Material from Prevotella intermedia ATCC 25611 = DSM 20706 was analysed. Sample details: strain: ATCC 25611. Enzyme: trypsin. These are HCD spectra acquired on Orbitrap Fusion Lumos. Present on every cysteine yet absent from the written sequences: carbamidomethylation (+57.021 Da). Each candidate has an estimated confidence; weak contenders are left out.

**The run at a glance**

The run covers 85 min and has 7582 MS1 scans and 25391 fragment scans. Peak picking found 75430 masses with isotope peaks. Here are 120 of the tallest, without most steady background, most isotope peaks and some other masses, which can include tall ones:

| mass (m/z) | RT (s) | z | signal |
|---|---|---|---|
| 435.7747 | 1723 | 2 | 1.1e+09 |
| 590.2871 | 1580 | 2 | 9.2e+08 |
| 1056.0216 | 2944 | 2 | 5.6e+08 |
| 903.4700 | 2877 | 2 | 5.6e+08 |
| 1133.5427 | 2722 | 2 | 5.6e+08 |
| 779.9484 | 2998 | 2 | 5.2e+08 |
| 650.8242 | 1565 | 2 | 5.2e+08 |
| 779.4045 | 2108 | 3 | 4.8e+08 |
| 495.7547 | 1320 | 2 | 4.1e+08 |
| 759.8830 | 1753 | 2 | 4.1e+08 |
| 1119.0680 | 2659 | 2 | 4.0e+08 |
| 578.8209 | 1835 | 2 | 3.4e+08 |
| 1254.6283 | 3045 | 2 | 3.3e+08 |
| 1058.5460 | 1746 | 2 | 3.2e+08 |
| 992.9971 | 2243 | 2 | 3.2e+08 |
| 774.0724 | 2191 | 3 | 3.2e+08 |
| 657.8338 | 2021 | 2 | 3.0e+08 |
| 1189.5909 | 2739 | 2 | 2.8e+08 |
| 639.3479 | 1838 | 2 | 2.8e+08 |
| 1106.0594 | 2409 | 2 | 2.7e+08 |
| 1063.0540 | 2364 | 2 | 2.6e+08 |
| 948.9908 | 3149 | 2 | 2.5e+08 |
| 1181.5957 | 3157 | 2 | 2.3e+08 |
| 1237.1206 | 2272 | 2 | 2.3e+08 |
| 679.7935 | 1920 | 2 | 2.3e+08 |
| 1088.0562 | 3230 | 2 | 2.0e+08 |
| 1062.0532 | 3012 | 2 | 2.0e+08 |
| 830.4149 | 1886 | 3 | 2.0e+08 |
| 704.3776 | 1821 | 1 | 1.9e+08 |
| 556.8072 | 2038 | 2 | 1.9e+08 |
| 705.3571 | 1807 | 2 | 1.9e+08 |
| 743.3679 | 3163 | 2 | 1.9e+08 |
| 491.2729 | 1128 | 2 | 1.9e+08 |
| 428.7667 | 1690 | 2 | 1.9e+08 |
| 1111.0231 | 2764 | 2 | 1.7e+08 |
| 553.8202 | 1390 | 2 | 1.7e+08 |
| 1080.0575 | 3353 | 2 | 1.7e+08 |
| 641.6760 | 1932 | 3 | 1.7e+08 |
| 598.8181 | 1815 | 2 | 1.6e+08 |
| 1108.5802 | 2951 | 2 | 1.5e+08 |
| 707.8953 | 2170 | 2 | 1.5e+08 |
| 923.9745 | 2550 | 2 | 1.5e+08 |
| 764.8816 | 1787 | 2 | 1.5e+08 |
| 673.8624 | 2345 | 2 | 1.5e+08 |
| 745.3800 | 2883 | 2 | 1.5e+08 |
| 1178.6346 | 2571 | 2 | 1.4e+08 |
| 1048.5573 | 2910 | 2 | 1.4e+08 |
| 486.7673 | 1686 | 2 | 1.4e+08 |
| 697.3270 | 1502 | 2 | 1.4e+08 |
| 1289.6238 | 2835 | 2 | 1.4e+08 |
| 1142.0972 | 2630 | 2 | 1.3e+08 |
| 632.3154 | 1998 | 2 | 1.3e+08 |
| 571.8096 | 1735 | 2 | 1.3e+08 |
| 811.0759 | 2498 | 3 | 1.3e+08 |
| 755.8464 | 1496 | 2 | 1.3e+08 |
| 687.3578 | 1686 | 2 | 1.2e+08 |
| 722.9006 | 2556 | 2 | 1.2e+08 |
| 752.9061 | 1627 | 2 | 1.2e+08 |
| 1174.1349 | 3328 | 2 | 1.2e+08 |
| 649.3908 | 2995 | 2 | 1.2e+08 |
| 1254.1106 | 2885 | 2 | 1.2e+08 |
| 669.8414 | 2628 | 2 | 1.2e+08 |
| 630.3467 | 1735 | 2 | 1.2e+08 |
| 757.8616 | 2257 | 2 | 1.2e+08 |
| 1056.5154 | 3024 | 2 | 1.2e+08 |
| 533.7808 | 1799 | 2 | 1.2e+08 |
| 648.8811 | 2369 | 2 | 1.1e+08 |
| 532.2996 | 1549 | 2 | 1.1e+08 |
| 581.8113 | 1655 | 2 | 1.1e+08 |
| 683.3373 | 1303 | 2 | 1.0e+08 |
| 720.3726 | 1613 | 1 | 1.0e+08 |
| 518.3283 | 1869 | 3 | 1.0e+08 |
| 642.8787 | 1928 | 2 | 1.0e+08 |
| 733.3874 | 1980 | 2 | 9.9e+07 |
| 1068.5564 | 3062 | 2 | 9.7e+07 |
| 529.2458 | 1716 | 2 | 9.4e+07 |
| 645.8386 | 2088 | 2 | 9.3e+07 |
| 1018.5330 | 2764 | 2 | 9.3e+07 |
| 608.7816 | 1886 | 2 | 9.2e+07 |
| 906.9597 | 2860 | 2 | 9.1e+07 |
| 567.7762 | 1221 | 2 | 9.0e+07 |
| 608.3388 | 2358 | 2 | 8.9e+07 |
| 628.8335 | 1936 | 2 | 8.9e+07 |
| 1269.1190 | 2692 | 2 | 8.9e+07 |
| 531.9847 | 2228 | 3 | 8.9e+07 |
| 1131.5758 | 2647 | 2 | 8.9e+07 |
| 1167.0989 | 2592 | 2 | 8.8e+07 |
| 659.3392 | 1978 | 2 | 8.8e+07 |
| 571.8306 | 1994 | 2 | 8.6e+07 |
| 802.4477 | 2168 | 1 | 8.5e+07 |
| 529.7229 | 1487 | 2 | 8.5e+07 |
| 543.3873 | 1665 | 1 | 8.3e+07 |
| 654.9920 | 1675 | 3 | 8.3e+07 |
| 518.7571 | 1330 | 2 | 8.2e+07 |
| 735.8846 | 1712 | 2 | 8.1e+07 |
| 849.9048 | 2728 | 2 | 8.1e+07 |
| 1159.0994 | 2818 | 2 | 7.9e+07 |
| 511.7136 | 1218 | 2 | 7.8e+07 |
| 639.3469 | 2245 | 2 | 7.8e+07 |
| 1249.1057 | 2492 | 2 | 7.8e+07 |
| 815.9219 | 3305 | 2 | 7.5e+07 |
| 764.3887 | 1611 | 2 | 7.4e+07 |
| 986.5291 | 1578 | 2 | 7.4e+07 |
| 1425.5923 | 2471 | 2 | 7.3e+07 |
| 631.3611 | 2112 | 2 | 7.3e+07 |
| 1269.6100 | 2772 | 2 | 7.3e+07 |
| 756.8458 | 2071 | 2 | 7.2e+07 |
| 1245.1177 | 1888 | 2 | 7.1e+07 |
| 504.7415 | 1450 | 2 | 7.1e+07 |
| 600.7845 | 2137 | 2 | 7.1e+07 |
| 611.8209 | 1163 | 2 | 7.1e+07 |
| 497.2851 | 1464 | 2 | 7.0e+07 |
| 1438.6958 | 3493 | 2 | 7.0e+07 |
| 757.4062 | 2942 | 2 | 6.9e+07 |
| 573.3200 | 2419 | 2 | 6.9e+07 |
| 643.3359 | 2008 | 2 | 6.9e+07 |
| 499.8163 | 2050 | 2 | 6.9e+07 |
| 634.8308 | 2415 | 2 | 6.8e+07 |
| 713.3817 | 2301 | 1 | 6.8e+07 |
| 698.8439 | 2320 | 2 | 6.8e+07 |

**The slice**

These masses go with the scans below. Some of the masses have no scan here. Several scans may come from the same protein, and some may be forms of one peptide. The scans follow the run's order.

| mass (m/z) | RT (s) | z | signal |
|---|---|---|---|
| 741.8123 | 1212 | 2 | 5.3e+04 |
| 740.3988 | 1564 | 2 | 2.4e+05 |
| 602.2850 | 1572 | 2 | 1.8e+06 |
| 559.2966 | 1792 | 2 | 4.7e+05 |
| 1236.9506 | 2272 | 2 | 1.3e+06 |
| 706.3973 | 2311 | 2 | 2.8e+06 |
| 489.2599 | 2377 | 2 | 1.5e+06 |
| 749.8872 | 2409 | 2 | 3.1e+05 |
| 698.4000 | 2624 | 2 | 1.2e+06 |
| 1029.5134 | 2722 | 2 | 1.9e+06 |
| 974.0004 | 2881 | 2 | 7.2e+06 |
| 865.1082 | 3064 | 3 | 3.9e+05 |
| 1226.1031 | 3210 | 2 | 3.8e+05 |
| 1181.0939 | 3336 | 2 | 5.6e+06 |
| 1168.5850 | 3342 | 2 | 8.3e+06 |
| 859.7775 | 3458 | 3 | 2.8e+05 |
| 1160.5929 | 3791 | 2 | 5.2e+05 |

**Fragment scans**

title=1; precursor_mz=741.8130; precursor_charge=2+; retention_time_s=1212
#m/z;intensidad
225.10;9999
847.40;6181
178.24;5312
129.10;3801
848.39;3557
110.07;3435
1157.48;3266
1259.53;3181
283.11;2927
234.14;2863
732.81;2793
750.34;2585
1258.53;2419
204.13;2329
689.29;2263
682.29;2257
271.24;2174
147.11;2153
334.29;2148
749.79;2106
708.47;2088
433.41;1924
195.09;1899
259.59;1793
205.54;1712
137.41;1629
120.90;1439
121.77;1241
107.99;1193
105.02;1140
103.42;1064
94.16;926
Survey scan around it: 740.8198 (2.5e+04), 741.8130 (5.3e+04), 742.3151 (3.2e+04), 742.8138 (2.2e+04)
Interpreted peaks:
y1 +K 147.11
y2 +G 204.13
y10 1157.48
y11 +T 1258.53
b2 +SH 225.10
y1-18 129.10
y12-18^2+ 689.29
p-18^2+ 732.81
H immonium 110.07
y11 M+1 1259.53
Leading candidate: SHTEMQGYETDGK
P(correct): 75%

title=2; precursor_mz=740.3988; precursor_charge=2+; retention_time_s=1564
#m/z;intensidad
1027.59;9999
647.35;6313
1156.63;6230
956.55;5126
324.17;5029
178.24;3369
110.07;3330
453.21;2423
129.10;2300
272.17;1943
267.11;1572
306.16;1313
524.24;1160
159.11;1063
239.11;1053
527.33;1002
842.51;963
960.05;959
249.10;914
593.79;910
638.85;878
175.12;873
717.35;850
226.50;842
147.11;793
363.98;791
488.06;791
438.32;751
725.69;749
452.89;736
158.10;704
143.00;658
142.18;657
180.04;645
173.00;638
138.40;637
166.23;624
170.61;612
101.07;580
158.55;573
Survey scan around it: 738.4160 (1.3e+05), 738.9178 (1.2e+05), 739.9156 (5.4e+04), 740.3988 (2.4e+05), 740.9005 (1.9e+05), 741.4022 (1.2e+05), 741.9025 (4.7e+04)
Interpreted peaks:
y1 +R 175.12
y2 +P 272.17
y5 +GVV 527.33
y8 +TTI 842.51
y10 +GG 956.55
y11 +A 1027.59
y12 +E 1156.63
y13^2+ +H 647.35
b3 +SVH 324.17
b4 +E 453.21
b5 +A 524.24
b3-18 306.16
a2 159.11
internal HE-28 239.11
internal HE-18 249.10
internal HE 267.11
H immonium 110.07
Leading candidate: SVHEAGGTTIGVVPR
P(correct): 99%

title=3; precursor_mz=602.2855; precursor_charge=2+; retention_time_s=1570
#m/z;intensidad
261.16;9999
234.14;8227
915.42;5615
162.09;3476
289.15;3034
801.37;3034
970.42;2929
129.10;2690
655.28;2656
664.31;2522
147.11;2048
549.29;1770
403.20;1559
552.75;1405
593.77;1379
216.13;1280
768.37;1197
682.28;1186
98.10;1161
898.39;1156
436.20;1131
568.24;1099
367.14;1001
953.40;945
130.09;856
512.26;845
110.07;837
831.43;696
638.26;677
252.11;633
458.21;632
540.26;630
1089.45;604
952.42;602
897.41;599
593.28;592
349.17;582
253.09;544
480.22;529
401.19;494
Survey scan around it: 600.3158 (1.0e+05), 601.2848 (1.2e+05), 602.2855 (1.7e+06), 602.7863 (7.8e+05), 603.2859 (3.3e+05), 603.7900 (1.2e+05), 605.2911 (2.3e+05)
Interpreted peaks:
y1 +K 147.11
y2 +S 234.14
y3 +D 349.17
y4 +S 436.20
y5 +L 549.29
y6 +D 664.31
y7 +H 801.37
y7^2+ 401.19
y8 +N 915.42
y8^2+ 458.21
b2 +[Delta:H(2)C(2)]-VY 289.15
b3 +N 403.20
b4 +H 540.26
b5 +D 655.28
b6 +L 768.37
b8 +SD 970.42
y1-18 129.10
y1-17 130.09
y2-18 216.13
y8-18 897.41
y8-17 898.39
b5-17 638.26
b8-18 952.42
b8-17 953.40
a1 98.10
a2 261.16
a4 512.26
p-18^2+ 593.28
p-17^2+ 593.77
internal NH 252.11
internal HD 253.09
internal NHD 367.14
internal NHDL 480.22
H immonium 110.07
Leading candidate: [Delta:H(2)C(2)]-VYNHDLSDSK
P(correct): 65%

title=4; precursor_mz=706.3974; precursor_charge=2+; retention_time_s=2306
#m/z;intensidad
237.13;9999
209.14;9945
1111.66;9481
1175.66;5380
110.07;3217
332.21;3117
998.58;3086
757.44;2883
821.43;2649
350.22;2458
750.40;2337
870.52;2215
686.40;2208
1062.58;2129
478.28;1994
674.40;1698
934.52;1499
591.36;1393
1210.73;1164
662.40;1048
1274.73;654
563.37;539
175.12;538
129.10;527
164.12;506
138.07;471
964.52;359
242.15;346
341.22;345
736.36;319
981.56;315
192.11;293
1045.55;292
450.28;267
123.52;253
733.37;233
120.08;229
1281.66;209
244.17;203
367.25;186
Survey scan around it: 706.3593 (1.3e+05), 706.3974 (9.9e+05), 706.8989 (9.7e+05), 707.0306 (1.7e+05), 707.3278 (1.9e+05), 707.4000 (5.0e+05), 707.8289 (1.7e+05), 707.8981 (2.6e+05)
Interpreted peaks:
y1 +R 175.12
y6 750.40
y7 +A 821.43
y8 +I 934.52
y9 +Q 1062.58
y10 +I 1175.66
y11 +V 1274.73
b2 +HV 237.13
b3 +I 350.22
b4 +Q 478.28
b5 +I 591.36
b6 +A 662.40
y6-64 686.40
y6-17 733.37
y7-64 757.44
y8-64 870.52
y9-64 998.58
y9-17 1045.55
y10-64 1111.66
y11-64 1210.73
b3-18 332.21
a2 209.14
a4 450.28
a5 563.37
p-64^2+ 674.40
internal IQ 242.15
internal VIQ 341.22
H immonium 110.07
F immonium 120.08
Leading candidate: HVIQIAPLAFM[Oxidation]R
P(correct): 99%

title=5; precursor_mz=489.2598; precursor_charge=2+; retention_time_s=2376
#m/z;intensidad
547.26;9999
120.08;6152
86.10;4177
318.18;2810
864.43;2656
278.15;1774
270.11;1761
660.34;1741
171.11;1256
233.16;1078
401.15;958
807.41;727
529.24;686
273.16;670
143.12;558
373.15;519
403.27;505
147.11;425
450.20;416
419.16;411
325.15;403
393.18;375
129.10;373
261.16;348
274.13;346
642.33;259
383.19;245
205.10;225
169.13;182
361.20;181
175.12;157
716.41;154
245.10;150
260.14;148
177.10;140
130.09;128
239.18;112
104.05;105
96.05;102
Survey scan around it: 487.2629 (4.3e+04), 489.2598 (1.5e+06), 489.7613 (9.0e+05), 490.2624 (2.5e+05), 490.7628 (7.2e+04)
Interpreted peaks:
y1 +K 147.11
y2 +M 278.15
y3 +D 393.18
y4 +G 450.20
y5 +P 547.26
y5^2+ 274.13
y6 +L 660.34
y7 +F 807.41
y8 +G 864.43
b2 +LG 171.11
b3 +F 318.18
y1-18 129.10
y1-17 130.09
y2-18 260.14
y5-18 529.24
y6-18 642.33
a2 143.12
internal GF-28 177.10
internal GF 205.10
internal FL-28 233.16
internal FL 261.16
internal PGD 270.11
internal LPGD 383.19
internal PGDM 401.15
L/I immonium 86.10
M immonium 104.05
F immonium 120.08
Leading candidate: LGFLPGDMK
P(correct): 99%

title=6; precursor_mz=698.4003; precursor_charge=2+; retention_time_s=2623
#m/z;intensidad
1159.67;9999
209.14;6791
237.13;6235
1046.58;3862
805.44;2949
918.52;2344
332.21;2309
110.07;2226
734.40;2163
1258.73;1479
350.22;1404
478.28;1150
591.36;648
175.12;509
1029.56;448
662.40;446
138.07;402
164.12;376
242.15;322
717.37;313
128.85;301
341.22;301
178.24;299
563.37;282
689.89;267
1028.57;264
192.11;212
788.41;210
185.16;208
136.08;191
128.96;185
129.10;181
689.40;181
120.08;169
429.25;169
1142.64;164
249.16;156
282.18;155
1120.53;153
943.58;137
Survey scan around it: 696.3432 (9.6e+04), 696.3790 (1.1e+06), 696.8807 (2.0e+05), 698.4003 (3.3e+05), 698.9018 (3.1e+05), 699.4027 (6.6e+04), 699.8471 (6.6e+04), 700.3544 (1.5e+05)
Against scan 4, the neutral mass is about 15.99 Da lighter. Recurring here: that scan's b2, b3, b4, b5, b6 and y1. Shifted by that mass: that scan's y6 to 734.40, y7 to 805.44, y8 to 918.52, y9 to 1046.58, y10 to 1159.67.
Interpreted peaks:
y1 +R 175.12
y6 734.40
y7 +A 805.44
y8 +I 918.52
y9 +Q 1046.58
y10 +I 1159.67
y11 +V 1258.73
b2 +HV 237.13
b3 +I 350.22
b4 +Q 478.28
b5 +I 591.36
b6 +A 662.40
b9 +PLA 943.58
y6-17 717.37
y7-17 788.41
y9-17 1029.56
y10-17 1142.64
b3-18 332.21
a2 209.14
a5 563.37
p-18^2+ 689.40
p-17^2+ 689.89
internal IQ 242.15
internal IAP 282.18
internal VIQ 341.22
internal PLAF 429.25
H immonium 110.07
F immonium 120.08
Leading candidate: HVIQIAPLAFMR
P(correct): 99%

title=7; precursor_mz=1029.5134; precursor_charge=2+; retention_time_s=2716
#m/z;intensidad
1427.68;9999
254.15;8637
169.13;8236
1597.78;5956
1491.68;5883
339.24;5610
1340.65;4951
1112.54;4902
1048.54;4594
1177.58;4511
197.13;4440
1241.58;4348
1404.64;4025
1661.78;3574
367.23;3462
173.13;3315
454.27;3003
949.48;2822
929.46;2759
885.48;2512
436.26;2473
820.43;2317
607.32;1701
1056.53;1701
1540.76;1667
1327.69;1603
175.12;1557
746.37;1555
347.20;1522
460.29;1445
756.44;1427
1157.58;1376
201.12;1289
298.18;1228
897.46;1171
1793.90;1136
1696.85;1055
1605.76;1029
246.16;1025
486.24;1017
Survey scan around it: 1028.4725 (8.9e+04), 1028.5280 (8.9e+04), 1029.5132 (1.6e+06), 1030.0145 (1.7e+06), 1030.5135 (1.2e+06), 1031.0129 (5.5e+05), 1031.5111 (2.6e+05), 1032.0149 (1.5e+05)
Interpreted peaks:
y1 +R 175.12
y2 +A 246.16
y3 +T 347.20
y4 +L 460.29
y5 +M[Oxidation] 607.32
y7 +NV 820.43
y8 +E 949.48
y9 +Y 1112.54
y10 +E 1241.58
y11 +Y 1404.64
y12 +S 1491.68
y14 +GI 1661.78
y16^2+ +PV 929.46
b2 +SI 201.12
b3 +P 298.18
b5 +VG 454.27
y7-64 756.44
y8-64 885.48
y9-64 1048.54
y10-64 1177.58
y11-64 1340.65
y12-64 1427.68
y13-64 1540.76
y14-64 1597.78
y15-64 1696.85
y16-64 1793.90
y16-64^2+ 897.46
b5-18 436.26
a2 173.13
internal PVG 254.15
internal IPVG 367.23
Leading candidate: SIPVGISYEYENVM[Oxidation]LTAR
P(correct): 99%

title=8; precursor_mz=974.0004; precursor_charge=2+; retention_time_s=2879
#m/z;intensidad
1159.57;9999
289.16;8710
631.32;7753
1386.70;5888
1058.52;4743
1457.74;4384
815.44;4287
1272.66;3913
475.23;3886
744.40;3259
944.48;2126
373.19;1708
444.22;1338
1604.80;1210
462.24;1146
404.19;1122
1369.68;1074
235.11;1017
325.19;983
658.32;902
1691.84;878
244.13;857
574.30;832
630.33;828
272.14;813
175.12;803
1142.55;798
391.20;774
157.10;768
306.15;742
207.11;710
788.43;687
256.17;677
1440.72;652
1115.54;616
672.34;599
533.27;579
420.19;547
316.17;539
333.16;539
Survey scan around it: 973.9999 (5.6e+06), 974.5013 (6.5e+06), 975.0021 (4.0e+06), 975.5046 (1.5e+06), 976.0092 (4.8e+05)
Interpreted peaks:
y1 +R 175.12
y2 +N 289.16
y3 +D 404.19
y4 +A 475.23
y5 +V 574.30
y6 +G 631.32
y7 +I 744.40
y8 +A 815.44
y9 +E 944.48
y10 +N 1058.52
y11 +T 1159.57
y12 +L 1272.66
y13 +N 1386.70
y14 +A 1457.74
y15 +F 1604.80
y16 +S 1691.84
b2 +VG 157.10
b3 +V 256.17
b8 788.43
y2-17 272.14
y11-17 1142.55
y13-17 1369.68
y14-17 1440.72
b4-18 325.19
b7-17 658.32
b11-17 1115.54
internal SF-28 207.11
internal SF 235.11
internal GVS 244.13
internal SFA 306.15
internal FAN 333.16
internal GVSF 391.20
internal SFAN 420.19
Leading candidate: VGVSFANLTNEAIGVADNR
P(correct): 99%

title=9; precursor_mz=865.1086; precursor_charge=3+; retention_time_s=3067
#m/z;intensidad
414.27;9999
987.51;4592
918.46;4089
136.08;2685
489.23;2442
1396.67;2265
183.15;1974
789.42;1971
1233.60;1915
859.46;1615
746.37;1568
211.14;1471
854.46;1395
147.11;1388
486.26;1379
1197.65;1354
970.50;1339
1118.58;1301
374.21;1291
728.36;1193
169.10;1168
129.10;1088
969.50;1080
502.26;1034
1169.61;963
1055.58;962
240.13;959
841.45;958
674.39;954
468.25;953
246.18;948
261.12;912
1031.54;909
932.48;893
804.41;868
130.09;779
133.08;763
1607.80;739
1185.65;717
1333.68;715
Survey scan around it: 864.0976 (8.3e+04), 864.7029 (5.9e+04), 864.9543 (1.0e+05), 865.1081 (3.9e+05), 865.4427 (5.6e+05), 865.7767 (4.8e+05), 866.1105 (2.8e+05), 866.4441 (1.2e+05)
Interpreted peaks:
y1 +K 147.11
y2 +V 246.18
y4 +PA 414.27
y6 +M[Oxidation]I 674.39
y7 +D 789.42
y8 +E 918.46
y9 +L 1031.54
y10 +S 1118.58
y11 +D 1233.60
y12 +Y 1396.67
b4 486.26
b6 +PY 746.37
b7 +L 859.46
b8 +Q 987.51
b10 +PL 1197.65
y1-18 129.10
y1-17 130.09
y8-64 854.46
y11-64 1169.61
b2-18 240.13
b4-18 468.25
b6-18 728.36
b7-18 841.45
b8-18 969.50
internal PA 169.10
internal PL-28 183.15
internal PL 211.14
internal PY 261.12
internal PYL 374.21
internal IDPY 489.23
internal PYLQ 502.26
Y immonium 136.08
Leading candidate: EKIDPYLQPLYDSLEDM[Oxidation]IPAVK
P(correct): 99%

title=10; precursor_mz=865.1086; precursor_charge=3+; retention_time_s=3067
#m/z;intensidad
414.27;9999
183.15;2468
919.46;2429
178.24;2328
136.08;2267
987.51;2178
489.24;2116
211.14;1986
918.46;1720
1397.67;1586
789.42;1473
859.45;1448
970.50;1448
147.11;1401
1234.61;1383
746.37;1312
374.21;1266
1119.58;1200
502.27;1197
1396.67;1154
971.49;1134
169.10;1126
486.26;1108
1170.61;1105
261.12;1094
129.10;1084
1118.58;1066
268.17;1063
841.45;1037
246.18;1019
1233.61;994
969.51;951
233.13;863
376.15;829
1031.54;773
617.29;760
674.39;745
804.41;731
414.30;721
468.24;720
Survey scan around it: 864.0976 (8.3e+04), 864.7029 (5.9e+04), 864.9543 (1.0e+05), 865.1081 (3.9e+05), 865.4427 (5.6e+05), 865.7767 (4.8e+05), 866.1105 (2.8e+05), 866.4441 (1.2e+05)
Same precursor as scan 9 and at about the same time. Shared peaks include scan 9's y4, y6, y7, y8, y9, y10, y11 and y12.
Interpreted peaks:
y1 +K 147.11
y2 +V 246.18
y4 +PA 414.27
y6 +M[Oxidation]I 674.39
y7 +D 789.42
y8 +E 918.46
y9 +L 1031.54
y10 +S 1118.58
y11 +D 1233.61
y12 +Y 1396.67
b4 486.26
b6 +PY 746.37
b7 +L 859.45
b8 +Q 987.51
y1-18 129.10
b4-18 468.24
b7-18 841.45
b8-18 969.51
internal PA 169.10
internal PL-28 183.15
internal PL 211.14
internal PY-28 233.13
internal PY 261.12
internal PAV 268.17
internal PYL 374.21
internal DPY 376.15
internal IDPY 489.24
internal PYLQ 502.27
Y immonium 136.08
y10 M+1 1119.58
y11 M+1 1234.61
y12 M+1 1397.67
Leading candidate: EKIDPYLQPLYDSLEDM[Oxidation]IPAVK
P(correct): 99%

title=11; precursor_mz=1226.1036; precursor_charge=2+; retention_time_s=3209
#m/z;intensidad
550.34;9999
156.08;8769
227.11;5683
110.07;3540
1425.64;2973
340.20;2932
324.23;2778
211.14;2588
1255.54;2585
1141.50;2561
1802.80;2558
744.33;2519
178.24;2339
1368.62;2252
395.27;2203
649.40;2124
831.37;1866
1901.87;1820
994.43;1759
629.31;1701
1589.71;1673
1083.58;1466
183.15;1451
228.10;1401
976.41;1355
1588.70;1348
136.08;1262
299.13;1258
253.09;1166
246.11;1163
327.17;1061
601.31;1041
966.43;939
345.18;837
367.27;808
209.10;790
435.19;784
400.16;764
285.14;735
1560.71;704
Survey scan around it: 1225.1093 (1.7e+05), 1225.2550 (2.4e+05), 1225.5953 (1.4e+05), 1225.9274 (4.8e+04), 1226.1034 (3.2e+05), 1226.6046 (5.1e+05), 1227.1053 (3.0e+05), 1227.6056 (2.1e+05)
Interpreted peaks:
y1 +H 156.08
y2 +A 227.11
y3 +L 340.20
y5 +PL 550.34
y6 +V 649.40
y10 1083.58
b3 +SGT 246.11
b4 +V 345.18
b6 +FH 629.31
b7 +D 744.33
b8 +S 831.37
b9 +Y 994.43
b10 +F 1141.50
b11 +N 1255.54
b12 +L 1368.62
b13 +G 1425.64
b14 +Y 1588.70
b16 +VD 1802.80
b17 +V 1901.87
y2-18 209.10
b3-18 228.10
b4-18 327.17
b9-18 976.41
a6 601.31
a9 966.43
a14 1560.71
internal PL-28 183.15
internal PL 211.14
internal HD 253.09
internal FH 285.14
internal PLL 324.23
internal PLLA 395.27
internal FHD 400.16
internal GYVD 435.19
H immonium 110.07
Y immonium 136.08
b14 M+1 1589.71
Leading candidate: SGTVFHDSYFNLGYVDVPLLAH
P(correct): 99%

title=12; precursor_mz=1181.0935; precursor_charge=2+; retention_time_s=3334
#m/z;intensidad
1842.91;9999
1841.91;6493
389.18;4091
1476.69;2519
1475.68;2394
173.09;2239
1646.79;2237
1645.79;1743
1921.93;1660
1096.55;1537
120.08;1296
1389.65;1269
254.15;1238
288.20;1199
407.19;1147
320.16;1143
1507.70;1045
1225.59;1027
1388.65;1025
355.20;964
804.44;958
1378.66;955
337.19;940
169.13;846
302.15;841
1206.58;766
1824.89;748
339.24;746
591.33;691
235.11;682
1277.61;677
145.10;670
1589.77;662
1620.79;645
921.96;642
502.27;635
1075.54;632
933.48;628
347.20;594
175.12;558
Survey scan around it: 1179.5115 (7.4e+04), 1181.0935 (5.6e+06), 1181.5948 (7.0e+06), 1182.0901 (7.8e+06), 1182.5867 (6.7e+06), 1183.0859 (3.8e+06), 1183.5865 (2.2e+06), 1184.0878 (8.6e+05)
Interpreted peaks:
y1 +R 175.12
y3 +TA 347.20
y5 +ML 591.33
y7 +NV 804.44
y8 +E 933.48
y9 +Y 1096.55
y10 +E 1225.59
y11 +Y 1388.65
y12 +S 1475.68
y14 +GI 1645.79
y16 +PV 1841.91
b2 +TA 173.09
b3 +F 320.16
b4 +S 407.19
y16-17 1824.89
b3-18 302.15
b4-18 389.18
b5-18 502.27
a2 145.10
internal FS 235.11
internal PVG 254.15
F immonium 120.08
y11 M+1 1389.65
y12 M+1 1476.69
y14 M+1 1646.79
y16 M+1 1842.91
Leading candidate: TAFSIPVGISYEYENVMLTAR
P(correct): 99%

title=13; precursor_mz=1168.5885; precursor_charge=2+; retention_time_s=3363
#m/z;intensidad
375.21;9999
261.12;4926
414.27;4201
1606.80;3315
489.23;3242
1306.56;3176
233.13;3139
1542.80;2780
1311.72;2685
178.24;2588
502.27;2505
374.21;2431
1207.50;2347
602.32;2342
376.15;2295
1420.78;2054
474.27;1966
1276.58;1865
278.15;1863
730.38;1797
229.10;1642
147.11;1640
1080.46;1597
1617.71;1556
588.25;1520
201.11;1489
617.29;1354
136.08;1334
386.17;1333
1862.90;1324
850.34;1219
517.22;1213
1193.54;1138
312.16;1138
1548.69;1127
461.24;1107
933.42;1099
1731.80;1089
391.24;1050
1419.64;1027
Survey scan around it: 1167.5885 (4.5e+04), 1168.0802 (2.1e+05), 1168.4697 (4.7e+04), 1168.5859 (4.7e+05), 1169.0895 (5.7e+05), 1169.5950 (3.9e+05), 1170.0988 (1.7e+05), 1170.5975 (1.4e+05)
Against scan 9, this peptide measures about 257.14 Da lighter. Shared peaks include that scan's y1 and y4. Shifted by that mass: that scan's b6 to 489.23 (b4 here), b7 to 602.32 (b5 here), b8 to 730.38 (b6 here).
Interpreted peaks:
y1 +K 147.11
y4 +PAV 414.27
y14 1606.80
b4 489.23
b5 +L 602.32
b6 +Q 730.38
y14-64 1542.80
a4 461.24
internal PYL 374.21
internal DPY 376.15
internal PYLQ 502.27
Y immonium 136.08
Leading candidate: IDPYLQPLYDSLEDM[Oxidation]IPAVK
P(correct): 90%
Likely interfering peptide: YSTMTHEELDVLESILVPMK/2 at m/z 1168.08, with y2 278.15, y3 375.21, y4 474.27, b7 850.34, b10 1207.50, b11 1306.56, b12 1419.64, b13 1548.69

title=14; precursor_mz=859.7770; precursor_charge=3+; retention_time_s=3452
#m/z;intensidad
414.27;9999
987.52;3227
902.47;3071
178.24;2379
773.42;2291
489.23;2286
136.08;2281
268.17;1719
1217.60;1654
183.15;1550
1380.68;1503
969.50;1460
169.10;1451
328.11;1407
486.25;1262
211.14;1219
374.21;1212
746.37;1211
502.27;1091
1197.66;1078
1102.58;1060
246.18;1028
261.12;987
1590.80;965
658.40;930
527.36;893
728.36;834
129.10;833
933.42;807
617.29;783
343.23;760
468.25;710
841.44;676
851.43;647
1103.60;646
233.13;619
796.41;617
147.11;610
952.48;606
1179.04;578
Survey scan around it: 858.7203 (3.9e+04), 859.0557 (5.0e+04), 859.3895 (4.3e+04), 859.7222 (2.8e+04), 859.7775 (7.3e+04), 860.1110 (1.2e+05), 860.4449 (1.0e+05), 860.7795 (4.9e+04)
Relative to scan 9, this peptide measures about 15.99 Da lighter. Shared peaks include scan 9's b4, b6, b8, b10, y1, y2 and y4. Shifted by that mass: scan 9's y6 to 658.40, y7 to 773.42, y8 to 902.47, y10 to 1102.58, y11 to 1217.60.
Interpreted peaks:
y1 +K 147.11
y2 +V 246.18
y4 +PA 414.27
y5 +I 527.36
y6 +M 658.40
y7 +D 773.42
y8 +E 902.47
y10 +SL 1102.58
y11 +D 1217.60
y12 +Y 1380.68
y14 +PL 1590.80
b4 486.25
b6 +PY 746.37
b8 +LQ 987.52
b10 +PL 1197.66
y1-18 129.10
y15-17^2+ 851.43
b4-18 468.25
b6-18 728.36
b7-18 841.44
b8-18 969.50
a3 343.23
internal PA 169.10
internal PL-28 183.15
internal PL 211.14
internal PY-28 233.13
internal PY 261.12
internal PAV 268.17
internal PYL 374.21
internal IDPY 489.23
internal PYLQ 502.27
Y immonium 136.08
Leading candidate: EKIDPYLQPLYDSLEDMIPAVK
P(correct): 99%

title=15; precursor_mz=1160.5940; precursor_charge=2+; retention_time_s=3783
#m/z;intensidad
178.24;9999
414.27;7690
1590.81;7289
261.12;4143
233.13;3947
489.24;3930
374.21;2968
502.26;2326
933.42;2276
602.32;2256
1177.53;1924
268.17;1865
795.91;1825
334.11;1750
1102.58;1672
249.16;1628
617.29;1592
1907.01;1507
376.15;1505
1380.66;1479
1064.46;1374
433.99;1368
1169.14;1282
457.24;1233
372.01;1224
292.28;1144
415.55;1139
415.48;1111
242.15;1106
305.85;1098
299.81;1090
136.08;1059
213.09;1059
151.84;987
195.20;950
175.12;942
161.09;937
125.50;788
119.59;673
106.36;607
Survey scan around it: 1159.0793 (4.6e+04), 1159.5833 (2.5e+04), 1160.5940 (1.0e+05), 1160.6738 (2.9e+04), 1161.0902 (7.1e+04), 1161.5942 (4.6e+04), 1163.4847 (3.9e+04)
Relative to scan 13, this peptide measures about 15.99 Da lighter. The peaks in common include that scan's b4, b5 and y4. Shifted by that mass: that scan's y14 to 1590.81.
Interpreted peaks:
y4 414.27
y10 1102.58
y12 +YD 1380.66
y14 +PL 1590.81
y14^2+ 795.91
b4 489.24
b5 +L 602.32
internal PAV 268.17
internal PYL 374.21
internal DPY 376.15
internal PYLQ 502.26
Y immonium 136.08
Leading candidate: IDPYLQPLYDSLEDMIPAVK
P(correct): 90%

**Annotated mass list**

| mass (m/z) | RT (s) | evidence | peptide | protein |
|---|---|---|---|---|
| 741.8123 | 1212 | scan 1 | SHTEMQGYETDGK (uncertain) | PorT family protein (A0A2G8IBC9), if the peptide is right |
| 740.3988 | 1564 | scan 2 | SVHEAGGTTIGVVPR | Cytokinin riboside 5'-monophosphate phosphoribohydrolase (A0A2M8M8J3) |
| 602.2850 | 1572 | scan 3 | [Delta:H(2)C(2)]-VYNHDLSDSK (uncertain) | PorT family protein (A0A2G8IBC9), if the peptide is right |
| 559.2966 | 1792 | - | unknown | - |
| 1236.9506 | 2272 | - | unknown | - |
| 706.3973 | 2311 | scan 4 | HVIQIAPLAFM[Oxidation]R | PhoH-like protein (A0A2D3NCH9) |
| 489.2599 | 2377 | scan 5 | LGFLPGDMK | PhoH-like protein (A0A2D3NCH9) |
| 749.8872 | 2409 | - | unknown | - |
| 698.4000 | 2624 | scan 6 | HVIQIAPLAFMR | PhoH-like protein (A0A2D3NCH9) |
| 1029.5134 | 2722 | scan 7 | SIPVGISYEYENVM[Oxidation]LTAR | a variant or close relative of PorT family protein (A0A2G8IBC9) |
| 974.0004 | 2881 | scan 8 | VGVSFANLTNEAIGVADNR | PorT family protein (A0A2G8IBC9) |
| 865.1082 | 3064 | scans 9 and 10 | EKIDPYLQPLYDSLEDM[Oxidation]IPAVK | PhoH-like protein (A0A2D3NCH9) |
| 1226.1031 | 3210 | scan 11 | SGTVFHDSYFNLGYVDVPLLAH | PorT family protein (A0A2G8IBC9) |
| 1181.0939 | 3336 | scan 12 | TAFSIPVGISYEYENVMLTAR | a variant or close relative of PorT family protein (A0A2G8IBC9) |
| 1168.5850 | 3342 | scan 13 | IDPYLQPLYDSLEDM[Oxidation]IPAVK | PhoH-like protein (A0A2D3NCH9) |
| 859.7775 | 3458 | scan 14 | EKIDPYLQPLYDSLEDMIPAVK | PhoH-like protein (A0A2D3NCH9) |
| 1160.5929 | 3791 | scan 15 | IDPYLQPLYDSLEDMIPAVK | PhoH-like protein (A0A2D3NCH9) |

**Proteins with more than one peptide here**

- Scans 4, 5, 6, 9, 10, 13, 14 and 15: 4 peptides of PhoH-like protein (CTM50_04710, A0A2D3NCH9). These scans cover residues 167-197 and 205-216 of its 319 residues.
- Scans 7, 8, 11 and 12: 4 peptides of PorT family protein (CTI18_05610, A0A2G8IBC9) or of its close relatives. Scans 1 and 3 may belong here too.